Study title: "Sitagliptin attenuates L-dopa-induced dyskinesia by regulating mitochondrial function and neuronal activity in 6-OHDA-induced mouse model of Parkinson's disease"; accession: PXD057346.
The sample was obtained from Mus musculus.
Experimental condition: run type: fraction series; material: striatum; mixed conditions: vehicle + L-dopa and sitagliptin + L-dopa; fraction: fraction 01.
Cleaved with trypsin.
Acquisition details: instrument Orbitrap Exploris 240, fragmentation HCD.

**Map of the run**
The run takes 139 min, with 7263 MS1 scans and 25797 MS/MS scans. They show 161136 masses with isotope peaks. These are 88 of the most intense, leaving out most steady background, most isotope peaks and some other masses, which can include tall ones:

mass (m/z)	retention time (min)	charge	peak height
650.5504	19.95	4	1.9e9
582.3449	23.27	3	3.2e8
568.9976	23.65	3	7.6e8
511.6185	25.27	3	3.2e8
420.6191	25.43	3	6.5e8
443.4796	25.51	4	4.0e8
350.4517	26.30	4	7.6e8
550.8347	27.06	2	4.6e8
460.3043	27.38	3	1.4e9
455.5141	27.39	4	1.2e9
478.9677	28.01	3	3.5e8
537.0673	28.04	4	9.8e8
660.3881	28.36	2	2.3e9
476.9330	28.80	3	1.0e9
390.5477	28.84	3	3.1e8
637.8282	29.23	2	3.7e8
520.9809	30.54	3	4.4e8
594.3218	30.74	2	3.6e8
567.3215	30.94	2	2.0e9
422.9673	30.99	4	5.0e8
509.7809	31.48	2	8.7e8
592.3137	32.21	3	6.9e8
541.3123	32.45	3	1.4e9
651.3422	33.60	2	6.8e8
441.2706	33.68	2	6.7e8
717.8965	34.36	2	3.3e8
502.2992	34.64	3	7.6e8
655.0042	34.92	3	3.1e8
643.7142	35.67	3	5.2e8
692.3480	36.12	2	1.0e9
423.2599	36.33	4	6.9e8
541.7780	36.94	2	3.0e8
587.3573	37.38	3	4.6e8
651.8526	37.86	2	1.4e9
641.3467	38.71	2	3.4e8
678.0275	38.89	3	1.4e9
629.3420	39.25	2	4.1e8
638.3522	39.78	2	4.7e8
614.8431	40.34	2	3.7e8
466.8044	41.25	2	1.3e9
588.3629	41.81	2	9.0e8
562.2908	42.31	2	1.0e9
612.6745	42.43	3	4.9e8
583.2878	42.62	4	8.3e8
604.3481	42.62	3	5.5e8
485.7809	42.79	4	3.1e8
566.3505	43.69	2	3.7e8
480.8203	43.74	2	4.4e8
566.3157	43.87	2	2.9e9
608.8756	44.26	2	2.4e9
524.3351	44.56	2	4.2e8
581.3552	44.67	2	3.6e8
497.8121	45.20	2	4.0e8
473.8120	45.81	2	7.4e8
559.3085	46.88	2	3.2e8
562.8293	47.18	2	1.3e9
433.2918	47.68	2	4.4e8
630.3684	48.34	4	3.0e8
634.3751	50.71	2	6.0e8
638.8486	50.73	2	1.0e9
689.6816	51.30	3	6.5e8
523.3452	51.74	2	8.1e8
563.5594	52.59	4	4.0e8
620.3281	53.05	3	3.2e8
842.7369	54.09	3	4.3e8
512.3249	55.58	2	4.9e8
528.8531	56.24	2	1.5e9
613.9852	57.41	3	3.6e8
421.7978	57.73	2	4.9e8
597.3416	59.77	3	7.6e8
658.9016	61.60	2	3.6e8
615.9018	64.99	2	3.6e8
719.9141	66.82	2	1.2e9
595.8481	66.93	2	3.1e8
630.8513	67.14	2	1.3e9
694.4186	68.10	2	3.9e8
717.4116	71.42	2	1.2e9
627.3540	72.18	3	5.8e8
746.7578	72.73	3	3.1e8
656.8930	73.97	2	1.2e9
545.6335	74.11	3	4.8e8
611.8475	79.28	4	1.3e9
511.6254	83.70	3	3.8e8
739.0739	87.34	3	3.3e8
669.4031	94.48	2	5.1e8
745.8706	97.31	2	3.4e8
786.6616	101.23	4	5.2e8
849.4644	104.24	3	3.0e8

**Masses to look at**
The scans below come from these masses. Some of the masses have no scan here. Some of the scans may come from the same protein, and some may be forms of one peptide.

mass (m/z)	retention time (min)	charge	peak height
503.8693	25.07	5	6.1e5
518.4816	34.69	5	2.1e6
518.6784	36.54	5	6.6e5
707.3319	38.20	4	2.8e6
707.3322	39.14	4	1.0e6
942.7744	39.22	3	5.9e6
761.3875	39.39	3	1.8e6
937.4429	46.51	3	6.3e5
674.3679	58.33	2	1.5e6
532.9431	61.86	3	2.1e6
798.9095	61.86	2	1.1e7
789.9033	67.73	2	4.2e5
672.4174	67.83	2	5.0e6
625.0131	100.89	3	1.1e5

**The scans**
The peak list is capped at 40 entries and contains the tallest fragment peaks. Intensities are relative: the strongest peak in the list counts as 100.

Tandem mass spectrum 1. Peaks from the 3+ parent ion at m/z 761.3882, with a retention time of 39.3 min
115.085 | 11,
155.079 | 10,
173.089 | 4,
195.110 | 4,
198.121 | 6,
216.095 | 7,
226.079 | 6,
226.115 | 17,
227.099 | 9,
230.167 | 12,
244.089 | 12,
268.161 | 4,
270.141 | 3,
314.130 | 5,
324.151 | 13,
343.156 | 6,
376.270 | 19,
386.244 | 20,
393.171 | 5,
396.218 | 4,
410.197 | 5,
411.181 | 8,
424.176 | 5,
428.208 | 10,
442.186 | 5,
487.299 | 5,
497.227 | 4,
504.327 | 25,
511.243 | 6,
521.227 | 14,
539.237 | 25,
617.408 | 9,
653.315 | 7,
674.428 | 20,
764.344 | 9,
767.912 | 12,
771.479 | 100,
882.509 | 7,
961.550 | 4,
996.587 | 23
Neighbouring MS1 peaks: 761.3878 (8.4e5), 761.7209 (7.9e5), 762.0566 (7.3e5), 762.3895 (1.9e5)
Candidate sequences: {"SSSVTASQPPESQPQPGLQK[+229.1629]": "90%"}
From: Proline-rich coiled-coil 2B (Prrc2b, F8WHT3)
Fragment assignments:
m/z 376.270: y1
m/z 504.327: y2
m/z 617.408: y3
m/z 674.428: y4
m/z 771.479: y5
m/z 386.244: y5^2
m/z 996.587: y7
m/z 767.912: y12^2
m/z 487.299: y2-NH3
m/z 882.509: y6-NH3
m/z 244.089: b3-H2O
m/z 343.156: b4-H2O
m/z 155.079: int(PG)
m/z 173.089: int(TA)
m/z 195.110: int(PP)
m/z 198.121: int(QP-CO)
m/z 216.095: int(SQ)
m/z 226.115: int(QP)
m/z 227.099: int(PE)
m/z 268.161: int(PGL)
m/z 314.130: int(PES)
m/z 324.151: int(PPE)
m/z 396.218: int(QPGL)
m/z 410.197: int(SQPP)
m/z 411.181: int(PPES)
m/z 442.186: int(PESQ)
m/z 539.237: int(PPESQ)
m/z 230.167: intact tag

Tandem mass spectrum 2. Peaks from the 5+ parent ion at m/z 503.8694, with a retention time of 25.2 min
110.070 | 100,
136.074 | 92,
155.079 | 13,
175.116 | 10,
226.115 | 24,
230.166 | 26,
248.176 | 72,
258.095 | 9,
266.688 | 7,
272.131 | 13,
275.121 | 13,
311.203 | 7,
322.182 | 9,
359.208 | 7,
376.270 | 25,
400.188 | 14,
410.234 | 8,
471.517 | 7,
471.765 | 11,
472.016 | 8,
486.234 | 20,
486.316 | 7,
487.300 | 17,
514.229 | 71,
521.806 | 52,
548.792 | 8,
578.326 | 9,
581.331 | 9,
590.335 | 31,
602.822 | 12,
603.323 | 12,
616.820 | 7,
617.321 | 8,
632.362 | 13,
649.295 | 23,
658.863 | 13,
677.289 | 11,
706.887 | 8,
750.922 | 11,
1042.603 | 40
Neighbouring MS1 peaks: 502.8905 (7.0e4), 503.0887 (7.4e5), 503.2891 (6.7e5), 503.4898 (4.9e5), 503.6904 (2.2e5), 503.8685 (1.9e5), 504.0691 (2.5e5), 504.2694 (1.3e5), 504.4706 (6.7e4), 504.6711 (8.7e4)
Candidate sequences: {"RDQNYPGAIAIHHPNVAEK[+229.1629]R": "99%"}
From: Protease 1 (P15636, Achromobacter lyticus), a common contaminant
Fragment assignments:
m/z 175.116: y1
m/z 266.688: y2^2
m/z 1042.603: y7
m/z 521.806: y7^2
m/z 590.335: y8^2
m/z 658.863: y9^2
m/z 750.922: y11^2
m/z 581.331: y14^3
m/z 272.131: b2
m/z 400.188: b3
m/z 514.229: b4
m/z 677.289: b5
m/z 706.887: y10-NH3^2
m/z 486.234: a4
m/z 649.295: a5
m/z 155.079: int(PG)
m/z 226.115: int(PGA)
m/z 275.121: int(HH)
m/z 322.182: int(AIH)
m/z 410.234: int(PGAIA)
m/z 487.300: int(EK[+229.1629])
m/z 110.070: H immonium
m/z 136.074: Y immonium
m/z 230.166: intact tag

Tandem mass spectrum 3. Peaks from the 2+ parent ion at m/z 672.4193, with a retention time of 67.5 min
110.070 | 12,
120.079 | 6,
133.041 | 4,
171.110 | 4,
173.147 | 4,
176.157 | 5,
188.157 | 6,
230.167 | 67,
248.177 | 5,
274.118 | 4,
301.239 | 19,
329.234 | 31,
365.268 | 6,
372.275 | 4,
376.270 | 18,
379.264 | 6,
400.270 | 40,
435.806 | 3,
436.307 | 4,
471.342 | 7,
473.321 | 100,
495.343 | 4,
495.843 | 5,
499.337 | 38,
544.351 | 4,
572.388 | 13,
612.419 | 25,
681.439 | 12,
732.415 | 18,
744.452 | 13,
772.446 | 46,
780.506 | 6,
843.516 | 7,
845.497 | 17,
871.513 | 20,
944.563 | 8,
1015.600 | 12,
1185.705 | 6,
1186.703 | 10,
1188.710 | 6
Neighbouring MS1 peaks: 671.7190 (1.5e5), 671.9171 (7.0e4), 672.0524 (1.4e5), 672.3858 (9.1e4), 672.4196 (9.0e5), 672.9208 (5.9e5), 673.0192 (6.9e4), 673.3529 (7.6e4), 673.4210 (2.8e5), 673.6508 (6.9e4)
Candidate sequences: {"[+229.1629]-VAVLC[+57.0215]VPK[+229.1629]": "99%"}
From: FAST kinase domain-containing protein 2, mitochondrial (Fastkd2, Q922E6)
Fragment assignments:
m/z 376.270: y1
m/z 473.321: y2
m/z 572.388: y3
m/z 732.415: y4
m/z 845.497: y5
m/z 944.563: y6
m/z 1015.600: y7
m/z 329.234: b1
m/z 400.270: b2
m/z 499.337: b3
m/z 612.419: b4
m/z 772.446: b5
m/z 871.513: b6
m/z 301.239: a1
m/z 372.275: a2
m/z 471.342: a3
m/z 744.452: a5
m/z 843.516: a6
m/z 171.110: int(AV)
m/z 274.118: int(LC[+57.0215])
m/z 133.041: C(cam) immonium
m/z 230.167: intact tag

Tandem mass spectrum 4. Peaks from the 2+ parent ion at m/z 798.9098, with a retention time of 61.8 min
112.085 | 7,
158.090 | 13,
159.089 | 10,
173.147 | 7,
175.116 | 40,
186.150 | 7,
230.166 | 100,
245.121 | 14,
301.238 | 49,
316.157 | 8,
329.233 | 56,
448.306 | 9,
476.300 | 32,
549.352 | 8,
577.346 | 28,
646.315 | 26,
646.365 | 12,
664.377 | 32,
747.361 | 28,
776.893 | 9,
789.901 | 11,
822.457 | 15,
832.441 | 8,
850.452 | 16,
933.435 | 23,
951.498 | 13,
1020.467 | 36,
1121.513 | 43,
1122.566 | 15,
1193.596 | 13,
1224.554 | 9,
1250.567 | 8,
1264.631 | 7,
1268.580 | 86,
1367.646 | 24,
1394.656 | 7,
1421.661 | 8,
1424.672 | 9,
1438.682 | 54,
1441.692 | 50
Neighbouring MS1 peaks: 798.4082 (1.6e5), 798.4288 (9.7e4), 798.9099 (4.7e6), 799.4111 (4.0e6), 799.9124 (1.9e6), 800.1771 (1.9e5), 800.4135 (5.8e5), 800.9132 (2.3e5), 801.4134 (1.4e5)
Candidate sequences: {"[+229.1629]-VFTSWTGGGAAASR": "99%"}
From: Protease 1 (P15636, Achromobacter lyticus), a common contaminant
Fragment assignments:
m/z 175.116: y1
m/z 646.315: y8
m/z 747.361: y9
m/z 933.435: y10
m/z 1020.467: y11
m/z 1121.513: y12
m/z 1268.580: y13
m/z 329.233: b1
m/z 476.300: b2
m/z 577.346: b3
m/z 664.377: b4
m/z 850.452: b5
m/z 951.498: b6
m/z 1122.566: b9
m/z 1193.596: b10
m/z 1264.631: b11
m/z 158.090: y1-NH3
m/z 245.121: y2-NH3
m/z 316.157: y3-NH3
m/z 1250.567: y13-H2O
m/z 646.365: b4-H2O
m/z 832.441: b5-H2O
m/z 301.238: a1
m/z 448.306: a2
m/z 549.352: a3
m/z 822.457: a5
m/z 789.901: precursor-H2O^2
m/z 112.085: R-NH3 immonium
m/z 159.089: W immonium
m/z 230.166: intact tag

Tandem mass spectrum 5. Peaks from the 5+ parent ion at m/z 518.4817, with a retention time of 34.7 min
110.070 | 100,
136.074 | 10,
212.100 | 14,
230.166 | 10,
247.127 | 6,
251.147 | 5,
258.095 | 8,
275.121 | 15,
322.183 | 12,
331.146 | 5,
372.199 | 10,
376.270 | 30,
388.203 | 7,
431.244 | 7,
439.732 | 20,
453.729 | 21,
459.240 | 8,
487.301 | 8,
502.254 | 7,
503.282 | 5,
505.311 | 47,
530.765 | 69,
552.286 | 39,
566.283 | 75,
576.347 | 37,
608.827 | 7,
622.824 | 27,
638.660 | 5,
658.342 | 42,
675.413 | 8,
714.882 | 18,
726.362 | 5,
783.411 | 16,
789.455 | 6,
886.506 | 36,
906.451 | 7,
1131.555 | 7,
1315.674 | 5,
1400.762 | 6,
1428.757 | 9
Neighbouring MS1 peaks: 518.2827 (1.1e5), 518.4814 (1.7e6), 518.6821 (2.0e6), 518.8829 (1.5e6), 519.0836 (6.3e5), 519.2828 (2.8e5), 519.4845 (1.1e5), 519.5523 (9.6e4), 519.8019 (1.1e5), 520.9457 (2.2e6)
Candidate sequences: {"[+229.1629]-RDQNYPGAIAIHHPNVAEK[+229.1629]": "99%"}
From: Protease 1 (P15636, Achromobacter lyticus), a common contaminant
Fragment assignments:
m/z 376.270: y1
m/z 505.311: y2
m/z 576.347: y3
m/z 675.413: y4
m/z 789.455: y5
m/z 886.506: y6
m/z 251.147: b2^2
m/z 372.199: b4^2
m/z 906.451: b5
m/z 453.729: b5^2
m/z 502.254: b6^2
m/z 530.765: b7^2
m/z 1131.555: b8
m/z 566.283: b8^2
m/z 622.824: b9^2
m/z 1315.674: b10
m/z 658.342: b10^2
m/z 1428.757: b11
m/z 714.882: b11^2
m/z 783.411: b12^2
m/z 638.660: b15^3
m/z 487.301: y2-H2O
m/z 503.282: y7-H2O^2
m/z 726.362: b4-NH3
m/z 1400.762: a11
m/z 212.100: int(PN)
m/z 247.127: int(HH-CO)
m/z 275.121: int(HH)
m/z 322.183: int(AIH)
m/z 388.203: int(IHH)
m/z 459.240: int(AIHH)
m/z 110.070: H immonium
m/z 136.074: Y immonium
m/z 230.166: intact tag

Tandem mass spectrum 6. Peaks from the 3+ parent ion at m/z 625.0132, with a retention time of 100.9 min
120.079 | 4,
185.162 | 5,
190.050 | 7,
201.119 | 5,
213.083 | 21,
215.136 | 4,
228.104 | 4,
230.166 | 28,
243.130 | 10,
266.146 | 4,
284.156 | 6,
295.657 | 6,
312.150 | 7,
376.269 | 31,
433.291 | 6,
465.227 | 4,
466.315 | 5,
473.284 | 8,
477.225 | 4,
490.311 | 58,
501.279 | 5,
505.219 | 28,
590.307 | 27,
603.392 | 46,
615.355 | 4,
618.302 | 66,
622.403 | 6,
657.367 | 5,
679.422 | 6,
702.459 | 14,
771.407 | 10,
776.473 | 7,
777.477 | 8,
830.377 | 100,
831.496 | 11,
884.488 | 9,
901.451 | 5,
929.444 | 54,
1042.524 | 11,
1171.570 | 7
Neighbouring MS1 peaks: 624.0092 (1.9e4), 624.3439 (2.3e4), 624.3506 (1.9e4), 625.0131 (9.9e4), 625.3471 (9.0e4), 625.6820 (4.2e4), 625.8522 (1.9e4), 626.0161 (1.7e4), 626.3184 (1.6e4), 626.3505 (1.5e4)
Candidate sequences: {"[+229.1629]-DC[+57.0215]IPDVLEVINK[+229.1629]": "99%"}
From: Oncostatin-M-specific receptor subunit beta (Osmr, O70458)
Fragment assignments:
m/z 376.269: y1
m/z 490.311: y2
m/z 603.392: y3
m/z 702.459: y4
m/z 831.496: y5
m/z 505.219: b2
m/z 618.302: b3
m/z 830.377: b5
m/z 929.444: b6
m/z 1042.524: b7
m/z 1171.570: b8
m/z 473.284: y2-NH3
m/z 477.225: a2
m/z 590.307: a3
m/z 901.451: a6
m/z 213.083: int(PD)
m/z 215.136: int(LE-CO)
m/z 243.130: int(LE)
m/z 312.150: int(PDV)
m/z 230.166: intact tag

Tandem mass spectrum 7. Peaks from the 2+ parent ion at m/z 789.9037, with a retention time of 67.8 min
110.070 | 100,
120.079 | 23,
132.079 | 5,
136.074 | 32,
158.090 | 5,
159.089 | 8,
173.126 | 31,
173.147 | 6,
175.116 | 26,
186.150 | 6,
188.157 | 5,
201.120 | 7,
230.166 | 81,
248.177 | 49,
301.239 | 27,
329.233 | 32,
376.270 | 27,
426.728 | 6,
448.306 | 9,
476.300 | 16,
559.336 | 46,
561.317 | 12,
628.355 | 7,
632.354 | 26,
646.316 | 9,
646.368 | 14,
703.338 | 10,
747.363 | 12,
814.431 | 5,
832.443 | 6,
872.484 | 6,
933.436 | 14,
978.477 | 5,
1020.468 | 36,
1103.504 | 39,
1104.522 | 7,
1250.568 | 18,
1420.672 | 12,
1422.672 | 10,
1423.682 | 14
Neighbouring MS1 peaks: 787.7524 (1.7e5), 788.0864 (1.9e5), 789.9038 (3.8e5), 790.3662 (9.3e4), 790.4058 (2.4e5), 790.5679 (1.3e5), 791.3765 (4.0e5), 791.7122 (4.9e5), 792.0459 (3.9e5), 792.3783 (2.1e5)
Against scan 4, this peptide measures about 18.01 Da lighter. The peaks in common include that scan's b1, b2, y1, y8, y9, y10 and y11. Shifted by that mass: scan 4's b3 to 559.336, b4 to 646.368, b5 to 832.443, y12 to 1103.504, y13 to 1250.568.
Candidate sequences: {"[+229.1629]-VFT[-18.0106]SWTGGGAAASR": "90%"}
From: Protease 1 (P15636, Achromobacter lyticus), a common contaminant
Fragment assignments:
m/z 175.116: y1
m/z 646.316: y8
m/z 747.363: y9
m/z 933.436: y10
m/z 1020.468: y11
m/z 1103.504: y12
m/z 1250.568: y13
m/z 329.233: b1
m/z 476.300: b2
m/z 559.336: b3
m/z 646.368: b4
m/z 832.443: b5
m/z 158.090: y1-NH3
m/z 628.355: b4-H2O
m/z 814.431: b5-H2O
m/z 301.239: a1
m/z 448.306: a2
m/z 120.079: F immonium
m/z 159.089: W immonium
m/z 230.166: intact tag

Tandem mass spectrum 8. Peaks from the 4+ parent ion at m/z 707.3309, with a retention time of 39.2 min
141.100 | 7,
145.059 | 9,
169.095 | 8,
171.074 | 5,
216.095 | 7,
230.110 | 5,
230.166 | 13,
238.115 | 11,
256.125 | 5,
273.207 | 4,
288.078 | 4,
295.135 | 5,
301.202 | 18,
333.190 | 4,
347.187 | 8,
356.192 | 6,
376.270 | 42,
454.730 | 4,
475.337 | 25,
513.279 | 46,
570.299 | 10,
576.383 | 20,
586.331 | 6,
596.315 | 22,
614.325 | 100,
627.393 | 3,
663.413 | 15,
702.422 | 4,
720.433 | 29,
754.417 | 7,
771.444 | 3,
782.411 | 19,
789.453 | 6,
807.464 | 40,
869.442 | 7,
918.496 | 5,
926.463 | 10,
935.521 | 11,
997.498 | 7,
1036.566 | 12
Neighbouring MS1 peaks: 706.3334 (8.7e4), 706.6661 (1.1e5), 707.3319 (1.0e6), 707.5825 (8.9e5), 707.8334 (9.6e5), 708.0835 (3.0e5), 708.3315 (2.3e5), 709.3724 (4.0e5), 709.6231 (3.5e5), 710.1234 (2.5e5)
Candidate sequences: {"[+229.1629]-APN[+0.9840]TPASGAN[+0.9840]GDGSM[+15.9949]SQTQSGSTVK[+229.1629]": "90%"}
From: Protease 1 (P15636, Achromobacter lyticus), a common contaminant
Fragment assignments:
m/z 376.270: y1
m/z 475.337: y2
m/z 576.383: y3
m/z 663.413: y4
m/z 720.433: y5
m/z 807.464: y6
m/z 935.521: y7
m/z 1036.566: y8
m/z 301.202: b1
m/z 513.279: b3
m/z 614.325: b4
m/z 782.411: b6
m/z 869.442: b7
m/z 926.463: b8
m/z 997.498: b9
m/z 702.422: y5-H2O
m/z 789.453: y6-H2O
m/z 918.496: y7-NH3
m/z 596.315: b4-H2O
m/z 273.207: a1
m/z 586.331: a4
m/z 754.417: a6
m/z 141.100: int(PA-CO)
m/z 145.059: int(SG)
m/z 169.095: int(PA)
m/z 216.095: int(SQ)
m/z 230.110: int(QT)
m/z 238.115: int(PAS-H2O)
m/z 256.125: int(PAS)
m/z 288.078: int(N[+0.9840]GD)
m/z 230.166: intact tag

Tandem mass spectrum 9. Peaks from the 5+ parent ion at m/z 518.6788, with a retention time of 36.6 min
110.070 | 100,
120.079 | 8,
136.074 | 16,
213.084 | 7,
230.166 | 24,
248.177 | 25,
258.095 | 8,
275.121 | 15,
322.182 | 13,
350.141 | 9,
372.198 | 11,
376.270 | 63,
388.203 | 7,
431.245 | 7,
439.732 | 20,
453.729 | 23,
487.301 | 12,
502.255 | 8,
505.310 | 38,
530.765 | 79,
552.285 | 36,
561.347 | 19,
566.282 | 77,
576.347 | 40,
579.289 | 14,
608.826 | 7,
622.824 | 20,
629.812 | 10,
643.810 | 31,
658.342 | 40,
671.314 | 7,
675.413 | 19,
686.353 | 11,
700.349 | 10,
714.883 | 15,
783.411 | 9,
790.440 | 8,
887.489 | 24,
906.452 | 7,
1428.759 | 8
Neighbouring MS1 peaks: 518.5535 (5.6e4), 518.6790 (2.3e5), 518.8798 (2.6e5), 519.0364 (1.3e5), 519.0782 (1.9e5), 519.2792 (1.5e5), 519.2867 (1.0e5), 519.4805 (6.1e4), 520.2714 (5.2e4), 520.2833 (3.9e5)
Compared with scan 5, the neutral mass is about 0.99 Da heavier. The peaks in common include that scan's b10^2, b11, b11^2, b12^2, y1, y2, y3 and y4. Shifted by that mass: that scan's y5 to 790.440, y6 to 887.489.
Candidate sequences: {"[+229.1629]-RDQNYPGAIAIHHPN[+0.9840]VAEK[+229.1629]": "99%"}
From: Protease 1 (P15636, Achromobacter lyticus), a common contaminant
Fragment assignments:
m/z 376.270: y1
m/z 505.310: y2
m/z 576.347: y3
m/z 675.413: y4
m/z 790.440: y5
m/z 887.489: y6
m/z 372.198: b4^2
m/z 906.452: b5
m/z 453.729: b5^2
m/z 502.255: b6^2
m/z 530.765: b7^2
m/z 566.282: b8^2
m/z 622.824: b9^2
m/z 658.342: b10^2
m/z 1428.759: b11
m/z 714.883: b11^2
m/z 783.411: b12^2
m/z 487.301: y2-H2O
m/z 213.084: int(PN[+0.9840])
m/z 275.121: int(HH)
m/z 322.182: int(AIH)
m/z 350.141: int(HPN[+0.9840])
m/z 388.203: int(IHH)
m/z 110.070: H immonium
m/z 136.074: Y immonium
m/z 230.166: intact tag

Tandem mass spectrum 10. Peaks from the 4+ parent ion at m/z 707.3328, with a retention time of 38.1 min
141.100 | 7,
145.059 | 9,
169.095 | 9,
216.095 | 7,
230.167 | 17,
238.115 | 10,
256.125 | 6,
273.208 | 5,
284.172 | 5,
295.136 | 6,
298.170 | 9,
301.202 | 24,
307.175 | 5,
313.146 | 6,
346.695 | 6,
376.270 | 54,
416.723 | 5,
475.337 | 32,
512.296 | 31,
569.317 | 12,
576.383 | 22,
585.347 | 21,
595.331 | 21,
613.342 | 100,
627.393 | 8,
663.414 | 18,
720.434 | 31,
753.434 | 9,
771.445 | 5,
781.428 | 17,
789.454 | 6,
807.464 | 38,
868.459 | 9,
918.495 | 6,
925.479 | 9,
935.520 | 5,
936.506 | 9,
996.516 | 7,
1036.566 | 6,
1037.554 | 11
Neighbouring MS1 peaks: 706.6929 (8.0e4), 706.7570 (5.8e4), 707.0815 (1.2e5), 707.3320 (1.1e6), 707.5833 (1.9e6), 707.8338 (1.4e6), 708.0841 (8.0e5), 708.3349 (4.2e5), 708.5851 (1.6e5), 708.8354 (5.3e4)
Candidate sequences: {"[+229.1629]-APNTPASGAN[+0.9840]GDGSM[+15.9949]SQTQ[+0.9840]SGSTVK[+229.1629]": "50%", "[+229.1629]-APNTPASGAN[+0.9840]GDGSM[+15.9949]SQ[+0.9840]TQSGSTVK[+229.1629]": "35%", "[+229.1629]-APNTPASGAN[+0.9840]GDGSM[+15.9949]SQTQSGSTVK[+229.1629] with an M+1 precursor": "5%"}
From: Protease 1 (P15636, Achromobacter lyticus), a common contaminant
Fragment assignments for the leading candidate:
m/z 376.270: y1
m/z 475.337: y2
m/z 576.383: y3
m/z 663.414: y4
m/z 720.434: y5
m/z 807.464: y6
m/z 936.506: y7
m/z 1037.554: y8
m/z 301.202: b1
m/z 512.296: b3
m/z 613.342: b4
m/z 781.428: b6
m/z 868.459: b7
m/z 925.479: b8
m/z 996.516: b9
m/z 789.454: y6-H2O
m/z 918.495: y7-H2O
m/z 595.331: b4-H2O
m/z 273.208: a1
m/z 585.347: a4
m/z 753.434: a6
m/z 141.100: int(PA-CO)
m/z 145.059: int(SG)
m/z 169.095: int(PA)
m/z 216.095: int(NT)
m/z 238.115: int(PAS-H2O)
m/z 256.125: int(PAS)
m/z 295.136: int(PNT-H2O)
m/z 313.146: int(PNT)
m/z 230.167: intact tag

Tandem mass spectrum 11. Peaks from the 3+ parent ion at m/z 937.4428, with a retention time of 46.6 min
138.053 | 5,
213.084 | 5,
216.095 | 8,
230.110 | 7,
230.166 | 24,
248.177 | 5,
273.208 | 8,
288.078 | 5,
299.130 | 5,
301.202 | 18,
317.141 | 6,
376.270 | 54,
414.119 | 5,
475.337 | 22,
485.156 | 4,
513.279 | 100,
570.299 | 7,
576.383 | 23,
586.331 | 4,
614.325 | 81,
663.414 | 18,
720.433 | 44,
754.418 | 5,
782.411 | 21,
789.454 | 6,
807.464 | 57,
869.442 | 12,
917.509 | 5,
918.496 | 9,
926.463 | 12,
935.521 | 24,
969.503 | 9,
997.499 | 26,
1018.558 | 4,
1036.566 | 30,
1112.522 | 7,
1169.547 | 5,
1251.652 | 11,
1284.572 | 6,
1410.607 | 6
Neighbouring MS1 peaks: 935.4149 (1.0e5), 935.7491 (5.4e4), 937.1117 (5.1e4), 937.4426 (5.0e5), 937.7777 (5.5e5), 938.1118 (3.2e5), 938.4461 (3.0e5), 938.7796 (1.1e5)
Against scan 8, the neutral mass is about 15.99 Da lighter. The peaks in common include that scan's y1, y2, y3, y4, y5, y6, y7 and y8.
Candidate sequences: {"[+229.1629]-APN[+0.9840]TPASGAN[+0.9840]GDGSMSQTQSGSTVK[+229.1629]": "98%"}
From: Protease 1 (P15636, Achromobacter lyticus), a common contaminant
Fragment assignments:
m/z 376.270: y1
m/z 475.337: y2
m/z 576.383: y3
m/z 663.414: y4
m/z 720.433: y5
m/z 807.464: y6
m/z 935.521: y7
m/z 1036.566: y8
m/z 1251.652: y10
m/z 301.202: b1
m/z 513.279: b3
m/z 614.325: b4
m/z 782.411: b6
m/z 869.442: b7
m/z 926.463: b8
m/z 997.499: b9
m/z 1112.522: b10
m/z 1169.547: b11
m/z 1284.572: b12
m/z 789.454: y6-H2O
m/z 917.509: y7-H2O
m/z 918.496: y7-NH3
m/z 1018.558: y8-H2O
m/z 1410.607: b14-H2O
m/z 273.208: a1
m/z 586.331: a4
m/z 754.418: a6
m/z 969.503: a9
m/z 213.084: int(PN[+0.9840])
m/z 216.095: int(SQ)
m/z 230.110: int(QT)
m/z 288.078: int(N[+0.9840]GD)
m/z 299.130: int(SQT-H2O)
m/z 317.141: int(SQT)
m/z 230.166: intact tag

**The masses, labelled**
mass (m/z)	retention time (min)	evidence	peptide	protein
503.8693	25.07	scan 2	RDQNYPGAIAIHHPNVAEK[+229.1629]R	Protease 1 (P15636) of Achromobacter lyticus, a contaminant
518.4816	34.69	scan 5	[+229.1629]-RDQNYPGAIAIHHPNVAEK[+229.1629]	Protease 1 (P15636) of Achromobacter lyticus, a contaminant
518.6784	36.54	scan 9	[+229.1629]-RDQNYPGAIAIHHPN[+0.9840]VAEK[+229.1629]	Protease 1 (P15636) of Achromobacter lyticus, a contaminant
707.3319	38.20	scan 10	[+229.1629]-APNTPASGAN[+0.9840]GDGSM[+15.9949]SQTQ[+0.9840]SGSTVK[+229.1629] (modification uncertain)	Protease 1 (P15636) of Achromobacter lyticus, a contaminant
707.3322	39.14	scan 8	[+229.1629]-APN[+0.9840]TPASGAN[+0.9840]GDGSM[+15.9949]SQTQSGSTVK[+229.1629]	Protease 1 (P15636) of Achromobacter lyticus, a contaminant
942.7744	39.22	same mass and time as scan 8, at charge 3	[+229.1629]-APN[+0.9840]TPASGAN[+0.9840]GDGSM[+15.9949]SQTQSGSTVK[+229.1629]	Protease 1 (P15636) of Achromobacter lyticus, a contaminant
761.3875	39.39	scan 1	SSSVTASQPPESQPQPGLQK[+229.1629]	Prrc2b
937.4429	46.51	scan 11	[+229.1629]-APN[+0.9840]TPASGAN[+0.9840]GDGSMSQTQSGSTVK[+229.1629]	Protease 1 (P15636) of Achromobacter lyticus, a contaminant
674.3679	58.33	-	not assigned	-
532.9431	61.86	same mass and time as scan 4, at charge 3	[+229.1629]-VFTSWTGGGAAASR	Protease 1 (P15636) of Achromobacter lyticus, a contaminant
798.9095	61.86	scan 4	[+229.1629]-VFTSWTGGGAAASR	Protease 1 (P15636) of Achromobacter lyticus, a contaminant
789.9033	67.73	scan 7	[+229.1629]-VFT[-18.0106]SWTGGGAAASR	Protease 1 (P15636) of Achromobacter lyticus, a contaminant
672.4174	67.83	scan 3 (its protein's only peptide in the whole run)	[+229.1629]-VAVLC[+57.0215]VPK[+229.1629]	Fastkd2 (rests on one peptide)
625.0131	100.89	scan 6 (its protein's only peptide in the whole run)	[+229.1629]-DC[+57.0215]IPDVLEVINK[+229.1629]	Osmr (rests on one peptide)

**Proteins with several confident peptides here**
- Scans 2, 4, 5, 7, 8, 9, 10 and 11: 4 peptides of Protease 1 (P15636, Achromobacter lyticus), a common contaminant. These scans cover residues 287-311, 342-361 and 435-448 of its 653 residues.